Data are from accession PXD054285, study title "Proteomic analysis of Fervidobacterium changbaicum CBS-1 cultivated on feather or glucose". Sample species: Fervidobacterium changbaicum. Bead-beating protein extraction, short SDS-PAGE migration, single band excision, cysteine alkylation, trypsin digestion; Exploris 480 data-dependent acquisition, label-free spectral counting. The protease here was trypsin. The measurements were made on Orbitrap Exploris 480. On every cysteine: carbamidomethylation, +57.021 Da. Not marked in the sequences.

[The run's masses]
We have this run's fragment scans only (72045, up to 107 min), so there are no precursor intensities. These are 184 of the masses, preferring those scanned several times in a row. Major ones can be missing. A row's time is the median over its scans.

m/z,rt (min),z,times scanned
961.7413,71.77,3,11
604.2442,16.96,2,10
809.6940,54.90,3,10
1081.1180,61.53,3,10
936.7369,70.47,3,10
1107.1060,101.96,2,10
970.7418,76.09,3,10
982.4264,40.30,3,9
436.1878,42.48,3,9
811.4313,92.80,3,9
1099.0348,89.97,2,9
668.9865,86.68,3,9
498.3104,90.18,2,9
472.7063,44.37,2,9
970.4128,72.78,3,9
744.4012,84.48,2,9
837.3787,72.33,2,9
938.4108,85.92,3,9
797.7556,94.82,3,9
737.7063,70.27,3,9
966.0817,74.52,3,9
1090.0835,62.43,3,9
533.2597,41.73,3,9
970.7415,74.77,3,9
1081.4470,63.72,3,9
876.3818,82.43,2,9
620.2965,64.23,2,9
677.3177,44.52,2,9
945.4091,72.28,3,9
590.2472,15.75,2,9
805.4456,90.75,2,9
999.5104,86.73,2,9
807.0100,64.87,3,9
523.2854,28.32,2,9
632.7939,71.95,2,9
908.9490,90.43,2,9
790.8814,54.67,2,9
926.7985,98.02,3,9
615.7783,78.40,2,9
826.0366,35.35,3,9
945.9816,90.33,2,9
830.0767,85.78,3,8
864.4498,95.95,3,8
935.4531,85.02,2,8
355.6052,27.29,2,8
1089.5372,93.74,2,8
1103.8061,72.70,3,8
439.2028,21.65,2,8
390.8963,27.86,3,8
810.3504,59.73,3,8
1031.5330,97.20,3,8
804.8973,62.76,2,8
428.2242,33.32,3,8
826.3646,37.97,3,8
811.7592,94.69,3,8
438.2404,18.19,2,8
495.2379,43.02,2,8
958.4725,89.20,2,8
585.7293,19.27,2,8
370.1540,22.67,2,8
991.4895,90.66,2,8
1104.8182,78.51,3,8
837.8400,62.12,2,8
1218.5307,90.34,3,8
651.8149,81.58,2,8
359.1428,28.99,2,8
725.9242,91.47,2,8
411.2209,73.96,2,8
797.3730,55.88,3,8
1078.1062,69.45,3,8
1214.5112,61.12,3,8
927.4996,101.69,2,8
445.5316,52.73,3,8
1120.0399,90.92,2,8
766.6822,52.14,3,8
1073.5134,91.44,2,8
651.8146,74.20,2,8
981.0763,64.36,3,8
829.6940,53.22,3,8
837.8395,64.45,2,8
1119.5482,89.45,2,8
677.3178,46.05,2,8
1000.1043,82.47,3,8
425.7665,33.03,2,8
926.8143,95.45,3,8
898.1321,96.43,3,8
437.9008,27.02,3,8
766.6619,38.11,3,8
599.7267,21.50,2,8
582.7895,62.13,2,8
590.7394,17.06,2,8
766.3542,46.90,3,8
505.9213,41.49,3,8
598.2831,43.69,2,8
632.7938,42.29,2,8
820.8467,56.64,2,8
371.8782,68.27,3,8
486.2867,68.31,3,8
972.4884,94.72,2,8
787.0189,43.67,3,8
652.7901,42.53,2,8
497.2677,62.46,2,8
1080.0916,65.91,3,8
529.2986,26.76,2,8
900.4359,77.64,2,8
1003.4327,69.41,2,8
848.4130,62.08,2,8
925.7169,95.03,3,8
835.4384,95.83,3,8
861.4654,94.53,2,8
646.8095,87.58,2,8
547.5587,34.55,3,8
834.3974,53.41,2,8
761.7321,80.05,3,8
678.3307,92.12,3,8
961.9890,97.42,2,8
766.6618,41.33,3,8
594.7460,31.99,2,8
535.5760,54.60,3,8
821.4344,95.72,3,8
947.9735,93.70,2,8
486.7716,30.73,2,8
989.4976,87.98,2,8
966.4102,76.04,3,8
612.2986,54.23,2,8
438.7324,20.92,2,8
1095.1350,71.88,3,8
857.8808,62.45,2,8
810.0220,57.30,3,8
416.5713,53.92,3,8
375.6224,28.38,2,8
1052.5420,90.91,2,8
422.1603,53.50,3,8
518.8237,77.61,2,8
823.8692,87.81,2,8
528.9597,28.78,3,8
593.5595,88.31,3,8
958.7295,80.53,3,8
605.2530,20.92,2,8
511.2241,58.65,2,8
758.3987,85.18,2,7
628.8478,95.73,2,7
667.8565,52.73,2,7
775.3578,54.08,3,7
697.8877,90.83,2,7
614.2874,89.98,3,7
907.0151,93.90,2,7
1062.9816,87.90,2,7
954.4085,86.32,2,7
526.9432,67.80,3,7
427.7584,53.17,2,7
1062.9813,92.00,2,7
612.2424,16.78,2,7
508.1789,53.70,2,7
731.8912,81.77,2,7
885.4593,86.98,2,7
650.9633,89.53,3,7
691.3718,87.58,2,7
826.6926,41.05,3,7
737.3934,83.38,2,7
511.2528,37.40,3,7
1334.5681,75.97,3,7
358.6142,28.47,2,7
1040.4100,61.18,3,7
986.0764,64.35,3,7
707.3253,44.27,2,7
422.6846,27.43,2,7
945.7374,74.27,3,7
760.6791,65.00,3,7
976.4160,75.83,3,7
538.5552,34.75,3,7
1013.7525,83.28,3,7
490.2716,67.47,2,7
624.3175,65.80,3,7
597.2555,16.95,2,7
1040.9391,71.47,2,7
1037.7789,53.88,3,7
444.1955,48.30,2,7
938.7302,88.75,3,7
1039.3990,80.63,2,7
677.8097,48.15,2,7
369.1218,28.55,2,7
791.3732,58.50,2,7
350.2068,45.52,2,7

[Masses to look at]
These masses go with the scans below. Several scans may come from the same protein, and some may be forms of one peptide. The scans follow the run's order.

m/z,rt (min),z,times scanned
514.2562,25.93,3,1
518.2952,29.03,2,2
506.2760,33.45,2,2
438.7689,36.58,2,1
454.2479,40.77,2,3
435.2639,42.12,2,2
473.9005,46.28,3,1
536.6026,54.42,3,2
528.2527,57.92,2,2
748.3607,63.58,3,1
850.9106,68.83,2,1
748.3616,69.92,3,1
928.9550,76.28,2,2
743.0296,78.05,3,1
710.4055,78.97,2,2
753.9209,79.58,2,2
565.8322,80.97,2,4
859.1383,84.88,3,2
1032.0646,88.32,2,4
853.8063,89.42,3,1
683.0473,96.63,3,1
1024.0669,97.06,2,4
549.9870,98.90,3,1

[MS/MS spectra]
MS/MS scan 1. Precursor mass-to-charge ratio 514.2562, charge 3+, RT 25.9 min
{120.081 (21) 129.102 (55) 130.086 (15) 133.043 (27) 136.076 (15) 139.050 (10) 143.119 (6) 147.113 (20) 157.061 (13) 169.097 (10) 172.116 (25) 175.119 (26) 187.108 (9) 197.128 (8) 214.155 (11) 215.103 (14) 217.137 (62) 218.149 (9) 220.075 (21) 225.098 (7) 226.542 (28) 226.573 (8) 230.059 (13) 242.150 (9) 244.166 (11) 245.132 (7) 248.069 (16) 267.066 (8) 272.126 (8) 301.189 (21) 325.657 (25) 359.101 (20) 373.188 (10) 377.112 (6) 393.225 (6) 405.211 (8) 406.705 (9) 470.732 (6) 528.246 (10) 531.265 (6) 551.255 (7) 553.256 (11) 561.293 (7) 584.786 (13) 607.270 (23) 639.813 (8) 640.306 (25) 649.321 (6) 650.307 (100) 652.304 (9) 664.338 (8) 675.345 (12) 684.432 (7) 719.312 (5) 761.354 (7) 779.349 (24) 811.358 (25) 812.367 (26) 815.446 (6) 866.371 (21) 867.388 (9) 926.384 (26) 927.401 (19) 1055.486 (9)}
Peptide call: MLQIDGAHNANASAK
Conf.: confident, 99%
Not ruled out: n/a
Peaks accounted for:
ion	m/z
y1-H2O	129.102
y1-NH3	130.086
y1	147.113
a2	217.137
y2	218.149
b2	245.132
b3	373.188
y8^2	406.705
y10^2	470.732
y11^2	528.246
y6	561.293
y12^2	584.786
y13-H2O^2	639.813
b6-H2O	640.306
y7	675.345
y11	1055.486

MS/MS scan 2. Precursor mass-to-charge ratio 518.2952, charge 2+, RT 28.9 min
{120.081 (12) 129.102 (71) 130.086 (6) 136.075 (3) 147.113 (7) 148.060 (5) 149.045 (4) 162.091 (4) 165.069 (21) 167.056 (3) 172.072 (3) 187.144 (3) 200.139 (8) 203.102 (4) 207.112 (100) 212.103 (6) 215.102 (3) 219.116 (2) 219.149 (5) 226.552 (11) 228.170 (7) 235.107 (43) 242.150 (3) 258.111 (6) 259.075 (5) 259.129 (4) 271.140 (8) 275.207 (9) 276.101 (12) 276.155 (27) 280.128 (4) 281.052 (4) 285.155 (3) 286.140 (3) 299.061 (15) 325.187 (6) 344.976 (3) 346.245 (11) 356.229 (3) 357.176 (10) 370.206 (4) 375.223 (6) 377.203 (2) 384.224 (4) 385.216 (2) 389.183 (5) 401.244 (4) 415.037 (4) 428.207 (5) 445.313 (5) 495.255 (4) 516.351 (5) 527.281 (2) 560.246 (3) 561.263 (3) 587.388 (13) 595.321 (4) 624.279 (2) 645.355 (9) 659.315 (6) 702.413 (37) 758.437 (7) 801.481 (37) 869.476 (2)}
Peptide call: SFVDAAVAKK
Conf.: confident, 99%
Not ruled out: n/a
Peaks accounted for:
ion	m/z
Imm-F	120.081
y1-H2O	129.102
y1-NH3	130.086
y1	147.113
internal AK	200.139
a2	207.112
internal VD	215.102
b2	235.107
internal AAV	242.150
y2	275.207
internal VDA	286.140
y3	346.245
internal VDAA	357.176
y8^2	401.244
y4	445.313
y5	516.351
y6	587.388
y7	702.413
y8	801.481

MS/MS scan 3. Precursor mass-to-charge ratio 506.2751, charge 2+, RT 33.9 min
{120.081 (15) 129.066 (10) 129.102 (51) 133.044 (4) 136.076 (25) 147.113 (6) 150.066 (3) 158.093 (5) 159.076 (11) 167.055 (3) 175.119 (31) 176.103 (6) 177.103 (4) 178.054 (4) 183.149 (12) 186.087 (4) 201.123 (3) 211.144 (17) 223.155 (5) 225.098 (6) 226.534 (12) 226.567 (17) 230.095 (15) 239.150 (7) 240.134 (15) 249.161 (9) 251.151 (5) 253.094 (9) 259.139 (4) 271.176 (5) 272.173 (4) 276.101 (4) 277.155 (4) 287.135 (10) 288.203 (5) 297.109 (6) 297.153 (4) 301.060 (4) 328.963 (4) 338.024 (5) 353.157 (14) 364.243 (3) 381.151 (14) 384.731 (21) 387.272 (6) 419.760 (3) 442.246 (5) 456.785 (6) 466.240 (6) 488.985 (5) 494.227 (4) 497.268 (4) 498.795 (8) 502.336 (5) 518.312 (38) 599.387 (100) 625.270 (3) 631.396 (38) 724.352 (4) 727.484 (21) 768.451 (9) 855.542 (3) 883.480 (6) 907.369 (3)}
Peptide call: GADHIMVIR
Conf.: confident, 99%
Not ruled out: n/a
Peaks accounted for:
ion	m/z
b2	129.066
y1-NH3	158.093
y1	175.119
y2-NH3	271.176
y2	288.203
a4	353.157
b4	381.151
y6^2	384.731
y3	387.272
y7^2	442.246
prec-H2O^2	497.268
y4	518.312
b6	625.270
y5	631.396
b7	724.352
y6	768.451
y7	883.480

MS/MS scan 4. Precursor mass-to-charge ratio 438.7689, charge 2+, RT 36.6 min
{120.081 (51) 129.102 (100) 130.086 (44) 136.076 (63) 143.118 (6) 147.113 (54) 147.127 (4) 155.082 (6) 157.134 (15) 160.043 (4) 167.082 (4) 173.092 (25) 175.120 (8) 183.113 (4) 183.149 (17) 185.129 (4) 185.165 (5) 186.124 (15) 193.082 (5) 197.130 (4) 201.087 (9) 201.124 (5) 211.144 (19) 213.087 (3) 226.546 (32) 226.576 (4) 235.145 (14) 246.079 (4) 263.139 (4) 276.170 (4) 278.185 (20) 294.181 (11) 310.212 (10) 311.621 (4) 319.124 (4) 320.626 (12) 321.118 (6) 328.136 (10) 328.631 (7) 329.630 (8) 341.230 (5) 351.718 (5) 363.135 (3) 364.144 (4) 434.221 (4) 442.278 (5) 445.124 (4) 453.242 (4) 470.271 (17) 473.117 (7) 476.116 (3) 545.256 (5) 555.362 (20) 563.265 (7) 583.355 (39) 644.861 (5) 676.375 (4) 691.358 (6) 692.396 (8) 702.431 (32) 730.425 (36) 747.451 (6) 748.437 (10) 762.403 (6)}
Peptide call: ALRELFK
Conf.: fairly confident, 95%
Not ruled out: n/a
Peaks accounted for:
ion	m/z
Imm-F	120.081
y1-H2O	129.102
y1-NH3	130.086
y1	147.113
a2	157.134
b2	185.129
y2-H2O	276.170
y2	294.181
b3	341.230
a4	442.278
b4-NH3	453.242
b4	470.271
a5	555.362
b5	583.355
a6	702.431
b6	730.425

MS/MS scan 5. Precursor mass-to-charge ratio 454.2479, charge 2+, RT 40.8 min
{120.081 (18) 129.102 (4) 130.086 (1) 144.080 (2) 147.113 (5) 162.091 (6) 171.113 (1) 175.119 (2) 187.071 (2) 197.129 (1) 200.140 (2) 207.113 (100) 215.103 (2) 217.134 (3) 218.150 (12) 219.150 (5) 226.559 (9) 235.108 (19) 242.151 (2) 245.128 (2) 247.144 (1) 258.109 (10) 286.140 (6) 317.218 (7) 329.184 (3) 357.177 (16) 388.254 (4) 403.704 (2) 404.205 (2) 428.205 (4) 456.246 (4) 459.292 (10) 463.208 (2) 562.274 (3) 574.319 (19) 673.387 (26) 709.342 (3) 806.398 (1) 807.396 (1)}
Against scan 2, the neutral mass is about 128.09 Da lighter. Recurring here: scan 2's b2 and y1. Shifted by that mass: that scan's y3 to 218.150 (y2 here), y4 to 317.218 (y3 here), y5 to 388.254 (y4 here), y6 to 459.292 (y5 here), y7 to 574.319 (y6 here).
Peptide call: SFVDAAVAK
Conf.: confident, 99%
Not ruled out: n/a
Peaks accounted for:
ion	m/z
Imm-F	120.081
y1-H2O	129.102
y1-NH3	130.086
y1	147.113
internal AV	171.113
internal DA	187.071
y2-H2O	200.140
a2	207.113
internal VD	215.103
y2	218.150
internal FV-CO	219.150
b2	235.108
internal AAV	242.151
internal FV	247.144
internal DAA	258.109
internal VDA	286.140
y3	317.218
internal VDAA	357.177
y4	388.254
y5	459.292
y6	574.319
y7	673.387
Likely co-fragmented peptide: VPFVCGAR (2+), giving y1 175.119, b2 197.129, y4 463.208, y5 562.274, y6 709.342, y7 806.398

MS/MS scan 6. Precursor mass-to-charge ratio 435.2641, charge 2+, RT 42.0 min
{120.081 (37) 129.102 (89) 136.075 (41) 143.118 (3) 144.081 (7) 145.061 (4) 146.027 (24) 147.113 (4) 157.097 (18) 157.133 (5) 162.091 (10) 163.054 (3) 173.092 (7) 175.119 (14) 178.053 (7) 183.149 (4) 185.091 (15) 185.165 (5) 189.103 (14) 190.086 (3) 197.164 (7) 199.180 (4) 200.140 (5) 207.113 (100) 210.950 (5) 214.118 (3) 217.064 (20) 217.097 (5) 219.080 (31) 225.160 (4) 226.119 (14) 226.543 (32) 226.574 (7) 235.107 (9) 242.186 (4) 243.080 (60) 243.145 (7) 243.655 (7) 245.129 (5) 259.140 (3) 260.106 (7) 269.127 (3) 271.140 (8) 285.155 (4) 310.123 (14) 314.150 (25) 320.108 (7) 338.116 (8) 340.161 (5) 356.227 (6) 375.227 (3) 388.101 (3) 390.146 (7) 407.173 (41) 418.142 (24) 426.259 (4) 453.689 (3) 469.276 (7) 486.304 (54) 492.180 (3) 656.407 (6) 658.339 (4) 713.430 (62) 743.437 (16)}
Peptide call: GVGGIPITR
Conf.: confident, 98%
Not ruled out: n/a
Peaks accounted for:
ion	m/z
a2	129.102
b2	157.097
y1	175.119
b3	214.118
a4	243.145
y4^2	243.655
y2-NH3	259.140
b4	271.140
prec-H2O^2	426.259
y4-NH3	469.276
y4	486.304
y6	656.407
y7	713.430

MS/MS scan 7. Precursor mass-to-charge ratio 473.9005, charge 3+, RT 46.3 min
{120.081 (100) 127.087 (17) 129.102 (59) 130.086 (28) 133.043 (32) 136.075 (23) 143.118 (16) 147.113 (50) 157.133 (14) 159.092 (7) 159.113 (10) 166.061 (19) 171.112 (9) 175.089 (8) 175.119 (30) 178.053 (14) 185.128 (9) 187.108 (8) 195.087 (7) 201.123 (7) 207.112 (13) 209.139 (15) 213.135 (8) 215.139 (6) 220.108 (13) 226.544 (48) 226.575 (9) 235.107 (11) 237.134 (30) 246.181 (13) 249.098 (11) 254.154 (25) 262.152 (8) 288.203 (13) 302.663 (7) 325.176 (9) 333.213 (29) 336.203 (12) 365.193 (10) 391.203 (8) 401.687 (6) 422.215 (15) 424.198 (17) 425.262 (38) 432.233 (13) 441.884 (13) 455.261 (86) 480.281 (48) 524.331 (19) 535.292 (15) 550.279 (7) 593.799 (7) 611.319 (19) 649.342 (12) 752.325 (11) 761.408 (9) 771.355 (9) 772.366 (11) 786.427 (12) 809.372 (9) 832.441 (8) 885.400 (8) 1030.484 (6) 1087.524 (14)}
Peptide call: VQHGINCMFSVK
Conf.: fairly confident, 95%
Not ruled out: n/a
Peaks accounted for:
ion	m/z
Imm-F	120.081
y1-H2O	129.102
y1-NH3	130.086
Imm-C(cam)	133.043
y1	147.113
y2	246.181
b6^2	325.176
y3	333.213
b3	365.193
b4	422.215
y4	480.281
y5	611.319
b6	649.342
y6	771.355
b7	809.372
y7	885.400

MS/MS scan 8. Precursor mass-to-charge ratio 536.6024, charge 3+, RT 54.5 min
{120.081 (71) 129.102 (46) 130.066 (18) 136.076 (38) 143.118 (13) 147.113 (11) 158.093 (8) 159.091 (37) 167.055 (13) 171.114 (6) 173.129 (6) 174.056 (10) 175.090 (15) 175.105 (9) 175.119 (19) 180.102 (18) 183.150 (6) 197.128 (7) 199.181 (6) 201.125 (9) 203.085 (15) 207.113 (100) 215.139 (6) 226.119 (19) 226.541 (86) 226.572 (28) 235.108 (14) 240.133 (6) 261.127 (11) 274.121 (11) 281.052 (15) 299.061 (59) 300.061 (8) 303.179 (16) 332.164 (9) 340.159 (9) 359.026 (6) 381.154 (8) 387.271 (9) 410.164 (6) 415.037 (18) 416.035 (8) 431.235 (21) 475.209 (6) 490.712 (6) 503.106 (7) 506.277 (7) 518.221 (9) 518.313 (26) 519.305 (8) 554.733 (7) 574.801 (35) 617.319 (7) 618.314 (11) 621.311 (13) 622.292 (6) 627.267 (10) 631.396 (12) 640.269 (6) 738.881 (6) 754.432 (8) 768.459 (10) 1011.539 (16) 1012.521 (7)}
Compared with scan 3, the neutral mass is about 596.25 Da heavier. Shared peaks include that scan's y1, y3, y4, y5 and y6.
Peptide call: MAAWHGADHIMVIR
Conf.: confident, 99%
Not ruled out: n/a
Peaks accounted for:
ion	m/z
y1-NH3	158.093
Imm-W	159.091
a2	175.090
y1	175.119
b2	203.085
b3	274.121
internal HGAD	381.154
y3	387.271
y9^2	506.277
y4	518.313
y10^2	574.801
y5	631.396
y13^2	738.881
y6	768.459
y9	1011.539

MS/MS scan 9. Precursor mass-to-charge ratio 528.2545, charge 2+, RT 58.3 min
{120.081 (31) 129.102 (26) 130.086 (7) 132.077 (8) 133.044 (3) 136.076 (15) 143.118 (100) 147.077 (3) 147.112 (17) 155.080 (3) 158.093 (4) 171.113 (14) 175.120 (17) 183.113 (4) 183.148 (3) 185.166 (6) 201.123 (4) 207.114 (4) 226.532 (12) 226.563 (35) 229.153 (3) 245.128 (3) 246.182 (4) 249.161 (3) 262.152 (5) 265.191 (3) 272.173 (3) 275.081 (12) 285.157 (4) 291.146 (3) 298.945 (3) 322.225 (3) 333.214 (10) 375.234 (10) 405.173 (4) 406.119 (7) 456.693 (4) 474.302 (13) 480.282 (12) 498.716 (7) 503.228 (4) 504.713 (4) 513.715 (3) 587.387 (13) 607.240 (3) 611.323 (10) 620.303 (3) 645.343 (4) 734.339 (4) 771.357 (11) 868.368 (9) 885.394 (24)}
Against scan 7, the neutral mass is about 364.19 Da lighter. The peaks in common include scan 7's y1, y2, y3, y4, y5, y6 and y7. Shifted by that mass: scan 7's b6 to 285.157 (b3 here).
Peptide call: GINCMFSVK
Conf.: confident, 99%
Not ruled out: n/a
Peaks accounted for:
ion	m/z
Imm-F	120.081
y1-H2O	129.102
y1-NH3	130.086
Imm-C(cam)	133.044
a2	143.118
y1	147.112
b2	171.113
y2-NH3	229.153
y2	246.182
internal NC	275.081
b3	285.157
y3	333.214
internal NCM	406.119
y4	480.282
y5	611.323
y6	771.357
y7-NH3	868.368
y7	885.394

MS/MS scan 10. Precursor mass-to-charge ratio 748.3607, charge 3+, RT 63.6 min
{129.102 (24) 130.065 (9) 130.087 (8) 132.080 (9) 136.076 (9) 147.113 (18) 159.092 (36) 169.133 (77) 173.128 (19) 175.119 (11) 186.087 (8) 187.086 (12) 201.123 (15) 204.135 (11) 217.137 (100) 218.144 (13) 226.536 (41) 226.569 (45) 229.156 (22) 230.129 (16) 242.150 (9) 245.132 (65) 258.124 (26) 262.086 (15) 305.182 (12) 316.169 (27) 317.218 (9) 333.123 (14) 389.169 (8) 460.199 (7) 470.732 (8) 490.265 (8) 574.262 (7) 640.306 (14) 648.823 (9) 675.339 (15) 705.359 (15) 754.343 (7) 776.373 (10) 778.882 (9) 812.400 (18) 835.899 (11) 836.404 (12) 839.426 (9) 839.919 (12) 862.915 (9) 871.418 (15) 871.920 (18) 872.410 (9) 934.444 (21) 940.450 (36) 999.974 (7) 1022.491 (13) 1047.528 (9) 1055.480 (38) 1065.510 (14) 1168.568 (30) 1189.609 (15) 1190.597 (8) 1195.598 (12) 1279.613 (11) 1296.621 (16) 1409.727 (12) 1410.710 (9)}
Relative to scan 1, this peptide measures about 702.31 Da heavier. The peaks in common include scan 1's y1, y7, y10^2 and y11.
Peptide call: IMAWANM[Oxidation]LQIDGAHNANASAK
Conf.: confident, 99%
Not ruled out: n/a
Peaks accounted for:
ion	m/z
y1-H2O	129.102
y1-NH3	130.087
y1	147.113
Imm-W	159.092
internal AN	186.087
y2-NH3	201.123
a2	217.137
internal AW-CO	230.129
internal LQ	242.150
b2	245.132
internal AW	258.124
internal NM[Oxidation]	262.086
y3	305.182
b3	316.169
internal ANM[Oxidation]	333.123
internal MAWA	460.199
y10^2	470.732
y5	490.265
y13-NH3^2	640.306
y13^2	648.823
y7	675.339
y14^2	705.359
b14-NH3^2	776.373
y15^2	778.882
y8	812.400
y16^2	835.899
y16^2 13C	836.404
y17-NH3^2	862.915
y17^2	871.418
y17^2 13C	871.920
b17^2	934.444
y10	940.450
y19^2	999.974
y11	1055.480
y20^2	1065.510
y12	1168.568
y13-NH3	1279.613
y13	1296.621
y14	1409.727

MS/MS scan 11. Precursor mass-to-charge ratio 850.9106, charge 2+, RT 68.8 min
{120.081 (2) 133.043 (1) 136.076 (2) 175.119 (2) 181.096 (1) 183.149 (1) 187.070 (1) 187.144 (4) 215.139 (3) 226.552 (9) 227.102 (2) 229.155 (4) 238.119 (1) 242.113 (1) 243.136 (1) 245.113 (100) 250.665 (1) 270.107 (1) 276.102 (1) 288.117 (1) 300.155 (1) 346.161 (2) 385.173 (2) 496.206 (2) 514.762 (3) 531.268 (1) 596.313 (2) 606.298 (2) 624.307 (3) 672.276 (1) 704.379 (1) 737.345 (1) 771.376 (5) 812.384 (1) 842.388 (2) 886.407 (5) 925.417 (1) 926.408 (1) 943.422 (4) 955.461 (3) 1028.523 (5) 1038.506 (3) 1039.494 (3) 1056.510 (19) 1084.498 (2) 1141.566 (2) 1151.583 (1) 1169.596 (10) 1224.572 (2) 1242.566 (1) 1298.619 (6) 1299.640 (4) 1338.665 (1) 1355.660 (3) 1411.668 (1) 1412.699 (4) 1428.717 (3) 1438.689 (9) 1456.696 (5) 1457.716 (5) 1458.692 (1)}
Peptide call: TLGQSHFDGLIEGTPE
Conf.: confident, 99%
Not ruled out: n/a
Peaks accounted for:
ion	m/z
Imm-F	120.081
internal EG	187.070
a2	187.144
b2	215.139
y2-H2O	227.102
internal IE	243.136
y2	245.113
internal EGT-H2O	270.107
internal EGT	288.117
internal IEG	300.155
y3	346.161
y4-H2O	385.173
a6	596.313
b6-H2O	606.298
b6	624.307
b7	771.376
prec-NH3^2	842.388
b8	886.407
b9-H2O	925.417
b9-NH3	926.408
b9	943.422
b10-H2O	1038.506
b10-NH3	1039.494
b10	1056.510
b11-H2O	1151.583
b11	1169.596
b12	1298.619
b13	1355.660
a14	1428.717
b14-H2O	1438.689
b14	1456.696

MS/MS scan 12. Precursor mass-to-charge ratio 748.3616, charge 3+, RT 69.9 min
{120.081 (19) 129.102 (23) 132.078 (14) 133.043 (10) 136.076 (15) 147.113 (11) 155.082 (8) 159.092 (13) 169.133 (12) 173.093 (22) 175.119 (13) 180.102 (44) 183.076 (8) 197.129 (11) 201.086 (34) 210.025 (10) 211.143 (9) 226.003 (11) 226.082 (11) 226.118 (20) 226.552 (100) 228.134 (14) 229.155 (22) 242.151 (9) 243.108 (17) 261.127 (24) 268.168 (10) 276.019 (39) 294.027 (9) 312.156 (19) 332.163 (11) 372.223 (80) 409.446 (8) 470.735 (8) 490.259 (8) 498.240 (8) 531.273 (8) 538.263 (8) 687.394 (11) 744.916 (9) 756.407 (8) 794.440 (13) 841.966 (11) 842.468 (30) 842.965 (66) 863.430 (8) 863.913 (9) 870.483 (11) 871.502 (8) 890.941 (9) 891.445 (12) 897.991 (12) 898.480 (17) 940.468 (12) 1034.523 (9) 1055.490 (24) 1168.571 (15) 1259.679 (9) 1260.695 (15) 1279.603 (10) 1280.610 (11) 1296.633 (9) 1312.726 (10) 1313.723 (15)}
Same precursor as scan 10, but 6 min later. A modification may sit on another residue here, which would move the fragments between the two sites. The peaks in common include that scan's y1, y5, y10, y10^2, y11, y12 and y13.
Peptide call: IM[Oxidation]AWANMLQIDGAHNANASAK
Conf.: fairly confident, 90%
Not ruled out: n/a
Peaks accounted for:
ion	m/z
y1-H2O	129.102
y1	147.113
Imm-W	159.092
y4-NH3^2	180.102
b2-CH4SO	197.129
b2	261.127
b3-CH4SO	268.168
b3	332.163
y10^2	470.735
y5	490.259
y17^2	863.430
y10	940.468
y11	1055.490
y12	1168.571
y13-NH3	1279.603
y13-NH3 13C	1280.610
y13	1296.633

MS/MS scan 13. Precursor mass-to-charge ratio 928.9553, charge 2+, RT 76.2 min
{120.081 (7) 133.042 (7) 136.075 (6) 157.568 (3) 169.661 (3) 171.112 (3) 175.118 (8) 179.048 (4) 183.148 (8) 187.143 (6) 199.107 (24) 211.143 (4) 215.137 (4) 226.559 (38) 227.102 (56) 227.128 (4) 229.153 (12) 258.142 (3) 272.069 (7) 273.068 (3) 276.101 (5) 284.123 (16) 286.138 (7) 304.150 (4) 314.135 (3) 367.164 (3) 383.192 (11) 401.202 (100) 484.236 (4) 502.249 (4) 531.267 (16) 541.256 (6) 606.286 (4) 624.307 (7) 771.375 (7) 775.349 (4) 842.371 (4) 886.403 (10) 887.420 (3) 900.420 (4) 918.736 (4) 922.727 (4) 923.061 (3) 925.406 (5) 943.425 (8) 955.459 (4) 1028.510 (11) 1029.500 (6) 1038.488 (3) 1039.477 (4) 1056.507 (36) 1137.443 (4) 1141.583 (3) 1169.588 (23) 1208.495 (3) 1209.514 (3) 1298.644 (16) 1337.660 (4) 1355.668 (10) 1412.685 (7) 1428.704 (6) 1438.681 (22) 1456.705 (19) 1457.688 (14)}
Against scan 11, the neutral mass is about 156.09 Da heavier. Recurring here: scan 11's b7, b8, b9, b10, b11, b12, b13 and b14. Moved by the same mass: scan 11's y2 to 401.202 (y4 here), y3 to 502.249 (y5 here).
Peptide call: TLGQSHFDGLIEGTPEGV
Conf.: confident, 99%
Not ruled out: n/a
Peaks accounted for:
ion	m/z
Imm-F	120.081
internal LG	171.112
a2	187.143
internal TP	199.107
b2	215.137
internal PE	227.102
internal PEG	284.123
y3-H2O	286.138
y3	304.150
b4-NH3	383.192
y4	401.202
y5-H2O	484.236
y5	502.249
y6-H2O	541.256
b6	624.307
b7	771.375
b8	886.403
b9-H2O	925.406
b9	943.425
a10	1028.510
b10-H2O	1038.488
b10-NH3	1039.477
b10	1056.507
b11	1169.588
b12	1298.644
b13	1355.668
a14	1428.704
b14-H2O	1438.681
b14	1456.705
y14	1457.688

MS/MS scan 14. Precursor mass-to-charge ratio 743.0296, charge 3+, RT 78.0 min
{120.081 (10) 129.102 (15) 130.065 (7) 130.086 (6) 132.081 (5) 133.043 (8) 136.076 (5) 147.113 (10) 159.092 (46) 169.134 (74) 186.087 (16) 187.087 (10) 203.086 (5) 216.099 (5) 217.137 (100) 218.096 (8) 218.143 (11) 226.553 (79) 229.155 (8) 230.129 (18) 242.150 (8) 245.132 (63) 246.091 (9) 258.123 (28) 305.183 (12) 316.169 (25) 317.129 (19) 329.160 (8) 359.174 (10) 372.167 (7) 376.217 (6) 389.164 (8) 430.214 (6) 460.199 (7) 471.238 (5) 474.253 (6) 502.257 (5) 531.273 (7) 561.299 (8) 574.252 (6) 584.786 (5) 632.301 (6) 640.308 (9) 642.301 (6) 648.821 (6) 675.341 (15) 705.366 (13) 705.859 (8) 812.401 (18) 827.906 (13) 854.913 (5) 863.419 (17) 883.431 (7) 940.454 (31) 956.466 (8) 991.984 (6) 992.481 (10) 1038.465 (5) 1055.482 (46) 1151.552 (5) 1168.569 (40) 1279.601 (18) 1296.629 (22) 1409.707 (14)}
Against scan 10, this peptide measures about 15.99 Da lighter. Recurring here: scan 10's y8, y10, y11, y12, y13, y13^2, y14 and y14^2. Shifted by that mass, divided by the ion's charge: that scan's y16^2 to 827.906, y17^2 to 863.419, y19^2 to 991.984.
Peptide call: IMAWANMLQIDGAHNANASAK
Conf.: confident, 99%
Not ruled out: n/a
Peaks accounted for:
ion	m/z
y1-H2O	129.102
y1-NH3	130.086
y1	147.113
Imm-W	159.092
internal AN	186.087
internal MA	203.086
a2	217.137
internal NM-CO	218.096
internal AW-CO	230.129
internal LQ	242.150
b2	245.132
internal NM	246.091
internal AW	258.123
y3	305.183
b3	316.169
internal ANM	317.129
internal AWA	329.160
internal NML	359.174
internal WAN	372.167
y4	376.217
internal MAW	389.164
internal ANML	430.214
internal MAWA	460.199
a4	474.253
b4	502.257
y6	561.299
y12^2	584.786
y13-NH3^2	640.308
y13^2	648.821
y7	675.341
y14^2	705.366
y8	812.401
y16^2	827.906
y17-NH3^2	854.913
y17^2	863.419
y9	883.431
y10	940.454
y18^2	956.466
y19^2	991.984
y19^2 13C	992.481
y11-NH3	1038.465
y11	1055.482
y12-NH3	1151.552
y12	1168.569
y13-NH3	1279.601
y13	1296.629
y14	1409.707

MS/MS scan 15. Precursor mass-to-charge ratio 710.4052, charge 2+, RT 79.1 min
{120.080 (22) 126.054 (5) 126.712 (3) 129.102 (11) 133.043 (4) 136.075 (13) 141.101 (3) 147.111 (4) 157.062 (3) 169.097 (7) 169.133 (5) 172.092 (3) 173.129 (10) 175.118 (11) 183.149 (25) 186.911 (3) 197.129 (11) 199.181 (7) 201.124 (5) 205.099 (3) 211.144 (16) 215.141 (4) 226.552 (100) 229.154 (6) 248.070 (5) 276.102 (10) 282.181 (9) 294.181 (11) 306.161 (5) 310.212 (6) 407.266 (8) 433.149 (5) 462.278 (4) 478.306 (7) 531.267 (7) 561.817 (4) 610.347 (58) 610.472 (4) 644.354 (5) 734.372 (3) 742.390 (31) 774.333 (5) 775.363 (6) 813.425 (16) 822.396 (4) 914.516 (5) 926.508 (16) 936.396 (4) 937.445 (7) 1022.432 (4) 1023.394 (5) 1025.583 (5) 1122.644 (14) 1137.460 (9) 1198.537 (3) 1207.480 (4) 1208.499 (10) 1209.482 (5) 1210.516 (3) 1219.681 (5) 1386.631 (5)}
Peptide call: TVPPVIAPLPEMR
Conf.: confident, 99%
Not ruled out: n/a
Peaks accounted for:
ion	m/z
a2	173.129
y1	175.118
b2	201.124
internal IAP	282.181
internal VPP	294.181
y2	306.161
internal PVI	310.212
internal PPVI	407.266
y10^2	561.817
y11^2	610.347
y6	742.390
y7	813.425
y8	926.508
y9	1025.583
y10	1122.644
y11	1219.681

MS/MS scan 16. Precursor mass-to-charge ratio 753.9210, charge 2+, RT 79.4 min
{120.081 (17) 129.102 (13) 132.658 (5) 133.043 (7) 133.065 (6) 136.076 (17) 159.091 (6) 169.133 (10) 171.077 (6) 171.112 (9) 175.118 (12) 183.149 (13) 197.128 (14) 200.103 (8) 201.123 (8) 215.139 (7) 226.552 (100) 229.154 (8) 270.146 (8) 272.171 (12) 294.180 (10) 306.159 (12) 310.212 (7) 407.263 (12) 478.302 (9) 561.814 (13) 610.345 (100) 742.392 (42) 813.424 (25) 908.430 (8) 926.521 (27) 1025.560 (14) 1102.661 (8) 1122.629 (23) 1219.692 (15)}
Against scan 15, the neutral mass is about 87.03 Da heavier. Shared peaks include scan 15's y2, y6, y7, y8, y10, y10^2, y11 and y11^2.
Peptide call: STVPPVIAPLPEMR
Conf.: confident, 99%
Not ruled out: n/a
Peaks accounted for:
ion	m/z
internal VP-CO	169.133
b2-H2O	171.077
y1	175.118
internal VP	197.128
internal TV	201.123
b3-H2O	270.146
internal VPP	294.180
y2	306.159
internal PVI	310.212
internal PPVI	407.263
internal PPVIA	478.302
y10^2	561.814
y11^2	610.345
y6	742.392
y7	813.424
y8	926.521
y10	1122.629
y11	1219.692

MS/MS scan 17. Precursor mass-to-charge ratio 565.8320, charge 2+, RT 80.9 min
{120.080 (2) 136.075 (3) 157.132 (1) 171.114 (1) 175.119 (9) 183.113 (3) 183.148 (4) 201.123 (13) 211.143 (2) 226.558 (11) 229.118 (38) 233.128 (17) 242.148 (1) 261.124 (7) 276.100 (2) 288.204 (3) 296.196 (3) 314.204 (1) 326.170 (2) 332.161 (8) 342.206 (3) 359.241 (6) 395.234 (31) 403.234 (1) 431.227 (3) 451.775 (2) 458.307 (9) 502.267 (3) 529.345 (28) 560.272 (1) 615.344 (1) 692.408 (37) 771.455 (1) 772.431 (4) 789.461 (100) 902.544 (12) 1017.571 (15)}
Peptide call: IDLPYAVALR
Conf.: confident, 99%
Not ruled out: n/a
Peaks accounted for:
ion	m/z
Imm-Y	136.075
internal AV	171.114
y1	175.119
internal LP-CO	183.148
a2	201.123
internal LP	211.143
b2	229.118
internal PY-CO	233.128
internal AVA	242.148
internal PY	261.124
y2	288.204
a3	314.204
internal DLP	326.170
internal PYA	332.161
b3	342.206
y3	359.241
y7^2	395.234
internal PYAV	431.227
y8^2	451.775
y4	458.307
internal PYAVA	502.267
y5	529.345
y6	692.408
y7	789.461
y8	902.544
y9	1017.571

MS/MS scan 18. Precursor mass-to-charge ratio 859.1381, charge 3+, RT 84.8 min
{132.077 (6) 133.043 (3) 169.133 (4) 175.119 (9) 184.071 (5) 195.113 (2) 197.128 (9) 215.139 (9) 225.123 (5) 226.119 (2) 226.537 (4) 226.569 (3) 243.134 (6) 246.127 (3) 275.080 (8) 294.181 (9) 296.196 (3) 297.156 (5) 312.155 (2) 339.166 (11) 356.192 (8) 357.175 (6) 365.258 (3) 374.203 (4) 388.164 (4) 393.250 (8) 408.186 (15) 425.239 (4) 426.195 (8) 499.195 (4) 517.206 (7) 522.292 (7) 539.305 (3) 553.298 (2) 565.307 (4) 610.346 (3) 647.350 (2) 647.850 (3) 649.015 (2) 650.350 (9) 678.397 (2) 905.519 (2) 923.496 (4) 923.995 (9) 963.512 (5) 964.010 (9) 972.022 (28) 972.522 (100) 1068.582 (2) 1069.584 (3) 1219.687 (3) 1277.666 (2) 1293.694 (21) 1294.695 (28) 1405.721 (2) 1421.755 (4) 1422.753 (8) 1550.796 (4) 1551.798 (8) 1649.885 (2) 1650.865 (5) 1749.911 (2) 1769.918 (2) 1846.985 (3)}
Relative to scan 16, the neutral mass is about 1068.57 Da heavier. The peaks in common include scan 16's y1, y11 and y11^2.
Peptide call: VGM[Oxidation]PKENIALSTVPPVIAPLPEMR
Conf.: tentative, 60%
Not ruled out: n/a
Peaks accounted for:
ion	m/z
y1	175.119
y10-NH3^2	553.298
y11^2	610.346
b10	1069.584
y11	1219.687
b15	1550.796
b16	1649.885
Likely co-fragmented peptide: ELNCIPPVVEQPQYNLIFKDR (3+), giving b2 243.134, b3 357.175, b4 517.206, y4 565.307, y7 905.519, y8 1068.582, y10 1293.694, y11 1421.755

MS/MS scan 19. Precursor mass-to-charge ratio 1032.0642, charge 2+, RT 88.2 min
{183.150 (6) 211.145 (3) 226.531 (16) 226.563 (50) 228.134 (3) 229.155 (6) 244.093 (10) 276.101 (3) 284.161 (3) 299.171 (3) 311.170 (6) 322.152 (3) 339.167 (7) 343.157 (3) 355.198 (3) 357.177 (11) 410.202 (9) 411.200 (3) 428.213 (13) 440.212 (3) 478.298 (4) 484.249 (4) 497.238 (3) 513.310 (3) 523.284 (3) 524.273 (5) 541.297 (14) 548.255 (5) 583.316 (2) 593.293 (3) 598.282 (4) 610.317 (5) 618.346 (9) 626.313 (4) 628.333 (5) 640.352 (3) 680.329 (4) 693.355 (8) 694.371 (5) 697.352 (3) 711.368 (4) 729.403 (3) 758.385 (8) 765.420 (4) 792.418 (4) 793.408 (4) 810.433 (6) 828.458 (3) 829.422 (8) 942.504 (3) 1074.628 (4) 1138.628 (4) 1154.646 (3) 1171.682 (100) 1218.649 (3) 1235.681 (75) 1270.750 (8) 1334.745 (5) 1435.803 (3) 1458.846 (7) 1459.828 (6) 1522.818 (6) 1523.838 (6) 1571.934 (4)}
Peptide call: ENIALSTVPPVIAPLPEM[Oxidation]R
Conf.: confident, 99%
Not ruled out: n/a
Peaks accounted for:
ion	m/z
internal PL-CO	183.150
internal PL	211.145
internal NI	228.134
b2	244.093
internal NIA	299.171
y2	322.152
b3-H2O	339.167
b3	357.177
b4-H2O	410.202
b4	428.213
internal PPVIA	478.298
y4-CH4SO	484.249
b5-H2O	523.284
b5-NH3	524.273
b5	541.297
y4	548.255
b6-H2O	610.317
y11^2	618.346
b6	628.333
b7-H2O	711.368
y6	758.385
y7-CH4SO	765.420
b8-H2O	810.433
b8	828.458
y7	829.422
y8	942.504
y10-CH4SO	1074.628
y10	1138.628
y11-CH4SO	1171.682
y11-NH3	1218.649
y11	1235.681
y12-CH4SO	1270.750
y12	1334.745
y13	1435.803
y14	1522.818

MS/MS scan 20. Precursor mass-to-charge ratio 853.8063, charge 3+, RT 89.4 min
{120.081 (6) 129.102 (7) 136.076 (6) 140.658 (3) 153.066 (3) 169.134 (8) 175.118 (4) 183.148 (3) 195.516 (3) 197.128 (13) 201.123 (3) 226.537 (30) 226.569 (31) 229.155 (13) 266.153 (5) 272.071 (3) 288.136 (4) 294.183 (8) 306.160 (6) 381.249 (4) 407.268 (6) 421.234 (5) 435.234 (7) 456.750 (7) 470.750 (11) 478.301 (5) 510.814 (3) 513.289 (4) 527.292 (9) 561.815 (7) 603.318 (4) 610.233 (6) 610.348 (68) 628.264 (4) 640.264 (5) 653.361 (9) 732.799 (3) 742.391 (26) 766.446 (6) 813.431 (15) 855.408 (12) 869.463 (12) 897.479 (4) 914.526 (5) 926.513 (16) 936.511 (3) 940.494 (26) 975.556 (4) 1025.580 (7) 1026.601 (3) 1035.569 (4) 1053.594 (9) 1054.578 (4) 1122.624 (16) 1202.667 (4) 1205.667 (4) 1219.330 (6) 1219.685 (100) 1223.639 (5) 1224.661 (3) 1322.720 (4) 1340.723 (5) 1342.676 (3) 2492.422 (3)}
Against scan 16, the neutral mass is about 1052.57 Da heavier. The peaks in common include that scan's y2, y6, y7, y8, y10, y10^2, y11 and y11^2.
Peptide call: VGMPKENIALSTVPPVIAPLPEMR
Conf.: confident, 99%
Not ruled out: n/a
Peaks accounted for:
ion	m/z
a2	129.102
internal VP-CO	169.134
y1	175.118
internal VP	197.128
internal LS	201.123
b3	288.136
internal VPP	294.183
y2	306.160
internal PVIA	381.249
internal PPVI	407.268
b8^2	435.234
b9^2	470.750
internal PPVIA	478.301
b5	513.289
b10^2	527.292
y10^2	561.815
y11^2	610.348
internal PKENIA	653.361
y6	742.391
y7	813.431
b8	869.463
y8	926.513
b9	940.494
y9	1025.580
b10-H2O	1035.569
y10	1122.624
y11-NH3	1202.667
y11	1219.685
b12-H2O	1223.639
b13-H2O	1322.720
b13	1340.723

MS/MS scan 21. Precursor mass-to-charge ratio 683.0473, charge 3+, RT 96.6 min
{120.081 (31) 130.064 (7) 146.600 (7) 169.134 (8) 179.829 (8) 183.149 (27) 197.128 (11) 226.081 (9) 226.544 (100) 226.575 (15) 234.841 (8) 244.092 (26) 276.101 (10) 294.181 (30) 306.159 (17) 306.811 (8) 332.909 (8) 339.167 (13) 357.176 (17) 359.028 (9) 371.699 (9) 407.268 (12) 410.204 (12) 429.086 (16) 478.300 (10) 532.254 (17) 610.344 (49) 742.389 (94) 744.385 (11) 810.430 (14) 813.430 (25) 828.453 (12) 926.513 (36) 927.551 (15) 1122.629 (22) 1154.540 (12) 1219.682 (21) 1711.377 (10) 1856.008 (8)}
Compared with scan 19, this peptide measures about 15.99 Da lighter. Shared peaks include scan 19's b2, b3 and b8. Shifted by that mass: that scan's y2 to 306.159, y4 to 532.254, y6 to 742.389, y7 to 813.430, y8 to 926.513.
Peptide call: ENIALSTVPPVIAPLPEMR
Conf.: confident, 99%
Not ruled out: n/a
Peaks accounted for:
ion	m/z
internal VP-CO	169.134
internal VP	197.128
b2-H2O	226.081
b2	244.092
internal VPP	294.181
y2	306.159
b3-H2O	339.167
b3	357.176
y6^2	371.699
internal PPVI	407.268
b4-H2O	410.204
internal PPVIA	478.300
y4	532.254
y11^2	610.344
y6	742.389
b8-H2O	810.430
y7	813.430
b8	828.453
y8	926.513
y10	1122.629
y11	1219.682

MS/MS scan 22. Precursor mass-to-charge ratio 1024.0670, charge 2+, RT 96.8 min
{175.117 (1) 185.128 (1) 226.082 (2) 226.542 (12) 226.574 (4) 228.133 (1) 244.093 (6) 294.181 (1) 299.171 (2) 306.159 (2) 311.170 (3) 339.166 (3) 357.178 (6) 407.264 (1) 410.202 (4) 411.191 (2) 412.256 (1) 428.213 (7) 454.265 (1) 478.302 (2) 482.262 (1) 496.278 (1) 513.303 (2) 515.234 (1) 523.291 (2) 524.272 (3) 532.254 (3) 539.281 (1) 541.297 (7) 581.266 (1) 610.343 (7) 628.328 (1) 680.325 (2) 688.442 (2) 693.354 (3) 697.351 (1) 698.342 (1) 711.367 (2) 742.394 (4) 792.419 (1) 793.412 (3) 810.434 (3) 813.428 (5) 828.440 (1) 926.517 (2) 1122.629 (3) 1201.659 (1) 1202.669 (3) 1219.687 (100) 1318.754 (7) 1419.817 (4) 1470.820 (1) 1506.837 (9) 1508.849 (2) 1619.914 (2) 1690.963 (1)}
Same neutral mass as scan 21, in a different charge state and at about the same time. Recurring here: that scan's y2, y4, y6, y7, y8, y10, y11 and y11^2.
Peptide call: ENIALSTVPPVIAPLPEMR
Conf.: confident, 99%
Not ruled out: n/a
Peaks accounted for:
ion	m/z
y1	175.117
internal IA	185.128
b2-H2O	226.082
internal NI	228.133
b2	244.093
internal VPP	294.181
internal NIA	299.171
y2	306.159
b3-H2O	339.166
b3	357.178
internal PPVI	407.264
b4-H2O	410.202
b4-NH3	411.191
internal NIAL	412.256
b4	428.213
internal PPVIA	478.302
a5	513.303
y4-NH3	515.234
b5-H2O	523.291
b5-NH3	524.272
y4	532.254
b5	541.297
y11^2	610.343
b6	628.328
b7-H2O	711.367
y6	742.394
b8-H2O	810.434
y7	813.428
b8	828.440
y8	926.517
y10	1122.629
y11-H2O	1201.659
y11-NH3	1202.669
y11	1219.687
y12	1318.754
y13	1419.817
y14	1506.837
y15	1619.914
y16	1690.963

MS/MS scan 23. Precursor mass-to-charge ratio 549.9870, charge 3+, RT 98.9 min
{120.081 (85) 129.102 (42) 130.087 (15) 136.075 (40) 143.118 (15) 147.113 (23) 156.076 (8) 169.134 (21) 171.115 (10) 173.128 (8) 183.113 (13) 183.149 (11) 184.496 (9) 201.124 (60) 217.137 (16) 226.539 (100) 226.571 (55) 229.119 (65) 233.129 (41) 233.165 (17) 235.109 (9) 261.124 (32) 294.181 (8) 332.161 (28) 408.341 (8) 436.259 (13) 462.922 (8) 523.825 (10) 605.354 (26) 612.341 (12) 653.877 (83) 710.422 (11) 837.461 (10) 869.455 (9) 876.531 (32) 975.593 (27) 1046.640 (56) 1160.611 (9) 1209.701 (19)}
Compared with scan 17, the neutral mass is about 517.29 Da heavier. Shared peaks include that scan's b2. Moved by the same mass, divided by the ion's charge: scan 17's y3 to 876.531 (y7 here), y4 to 975.593 (y8 here), y5 to 1046.640 (y9 here), y6 to 1209.701 (y10 here), y7^2 to 653.877 (y11^2 here).
Peptide call: IDLPYAVALRELFK
Conf.: confident, 99%
Not ruled out: n/a
Peaks accounted for:
ion	m/z
Imm-F	120.081
y1-H2O	129.102
y1-NH3	130.087
Imm-Y	136.075
internal AV-CO	143.118
y1	147.113
internal AV	171.115
a2	201.124
b2	229.119
internal PY-CO	233.129
internal YA	235.109
internal PY	261.124
y2	294.181
internal PYA	332.161
y11^3	436.259
y9^2	523.825
y10^2	605.354
b11-H2O^2	612.341
y11^2	653.877
y12^2	710.422
y7	876.531
y8	975.593
y9	1046.640
y10	1209.701

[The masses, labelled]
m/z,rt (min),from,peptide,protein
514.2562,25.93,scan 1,MLQIDGAHNANASAK,LuxR family transcriptional regulator (A0ABX5QSV3)
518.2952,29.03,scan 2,SFVDAAVAKK,LuxR family transcriptional regulator (A0ABX5QSV3)
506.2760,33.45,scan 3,GADHIMVIR,LuxR family transcriptional regulator (A0ABX5QSV3)
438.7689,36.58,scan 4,ALRELFK,LuxR family transcriptional regulator (A0ABX5QSV3)
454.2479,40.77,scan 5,SFVDAAVAK,LuxR family transcriptional regulator (A0ABX5QSV3)
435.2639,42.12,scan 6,GVGGIPITR,LuxR family transcriptional regulator (A0ABX5QSV3)
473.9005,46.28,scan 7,VQHGINCMFSVK,LuxR family transcriptional regulator (A0ABX5QSV3)
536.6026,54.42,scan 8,MAAWHGADHIMVIR,LuxR family transcriptional regulator (A0ABX5QSV3)
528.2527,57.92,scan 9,GINCMFSVK,LuxR family transcriptional regulator (A0ABX5QSV3)
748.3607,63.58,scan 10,IMAWANM[Oxidation]LQIDGAHNANASAK,LuxR family transcriptional regulator (A0ABX5QSV3)
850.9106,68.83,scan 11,TLGQSHFDGLIEGTPE,LuxR family transcriptional regulator (A0ABX5QSV3)
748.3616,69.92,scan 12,IM[Oxidation]AWANMLQIDGAHNANASAK,LuxR family transcriptional regulator (A0ABX5QSV3)
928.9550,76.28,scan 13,TLGQSHFDGLIEGTPEGV,LuxR family transcriptional regulator (A0ABX5QSV3)
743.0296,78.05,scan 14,IMAWANMLQIDGAHNANASAK,LuxR family transcriptional regulator (A0ABX5QSV3)
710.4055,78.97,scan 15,TVPPVIAPLPEMR,LuxR family transcriptional regulator (A0ABX5QSV3)
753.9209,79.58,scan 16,STVPPVIAPLPEMR,LuxR family transcriptional regulator (A0ABX5QSV3)
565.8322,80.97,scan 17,IDLPYAVALR,LuxR family transcriptional regulator (A0ABX5QSV3)
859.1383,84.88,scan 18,VGM[Oxidation]PKENIALSTVPPVIAPLPEMR (uncertain),"LuxR family transcriptional regulator (A0ABX5QSV3), if the peptide is right"
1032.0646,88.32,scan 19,ENIALSTVPPVIAPLPEM[Oxidation]R,LuxR family transcriptional regulator (A0ABX5QSV3)
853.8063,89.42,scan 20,VGMPKENIALSTVPPVIAPLPEMR,LuxR family transcriptional regulator (A0ABX5QSV3)
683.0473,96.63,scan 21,ENIALSTVPPVIAPLPEMR,LuxR family transcriptional regulator (A0ABX5QSV3)
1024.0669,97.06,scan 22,ENIALSTVPPVIAPLPEMR,LuxR family transcriptional regulator (A0ABX5QSV3)
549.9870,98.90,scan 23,IDLPYAVALRELFK,LuxR family transcriptional regulator (A0ABX5QSV3)

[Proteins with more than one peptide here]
- Scans 1, 2, 3, 4, 5, 6, 7, 8, 9, 10, 11, 12, 13, 14, 15, 16, 17, 19, 20, 21, 22 and 23: 18 peptides of LuxR family transcriptional regulator (CBS1_07530, A0ABX5QSV3). These scans cover residues 94-132, 197-227 and 238-287 of its 732 residues. Scan 18 may belong here too.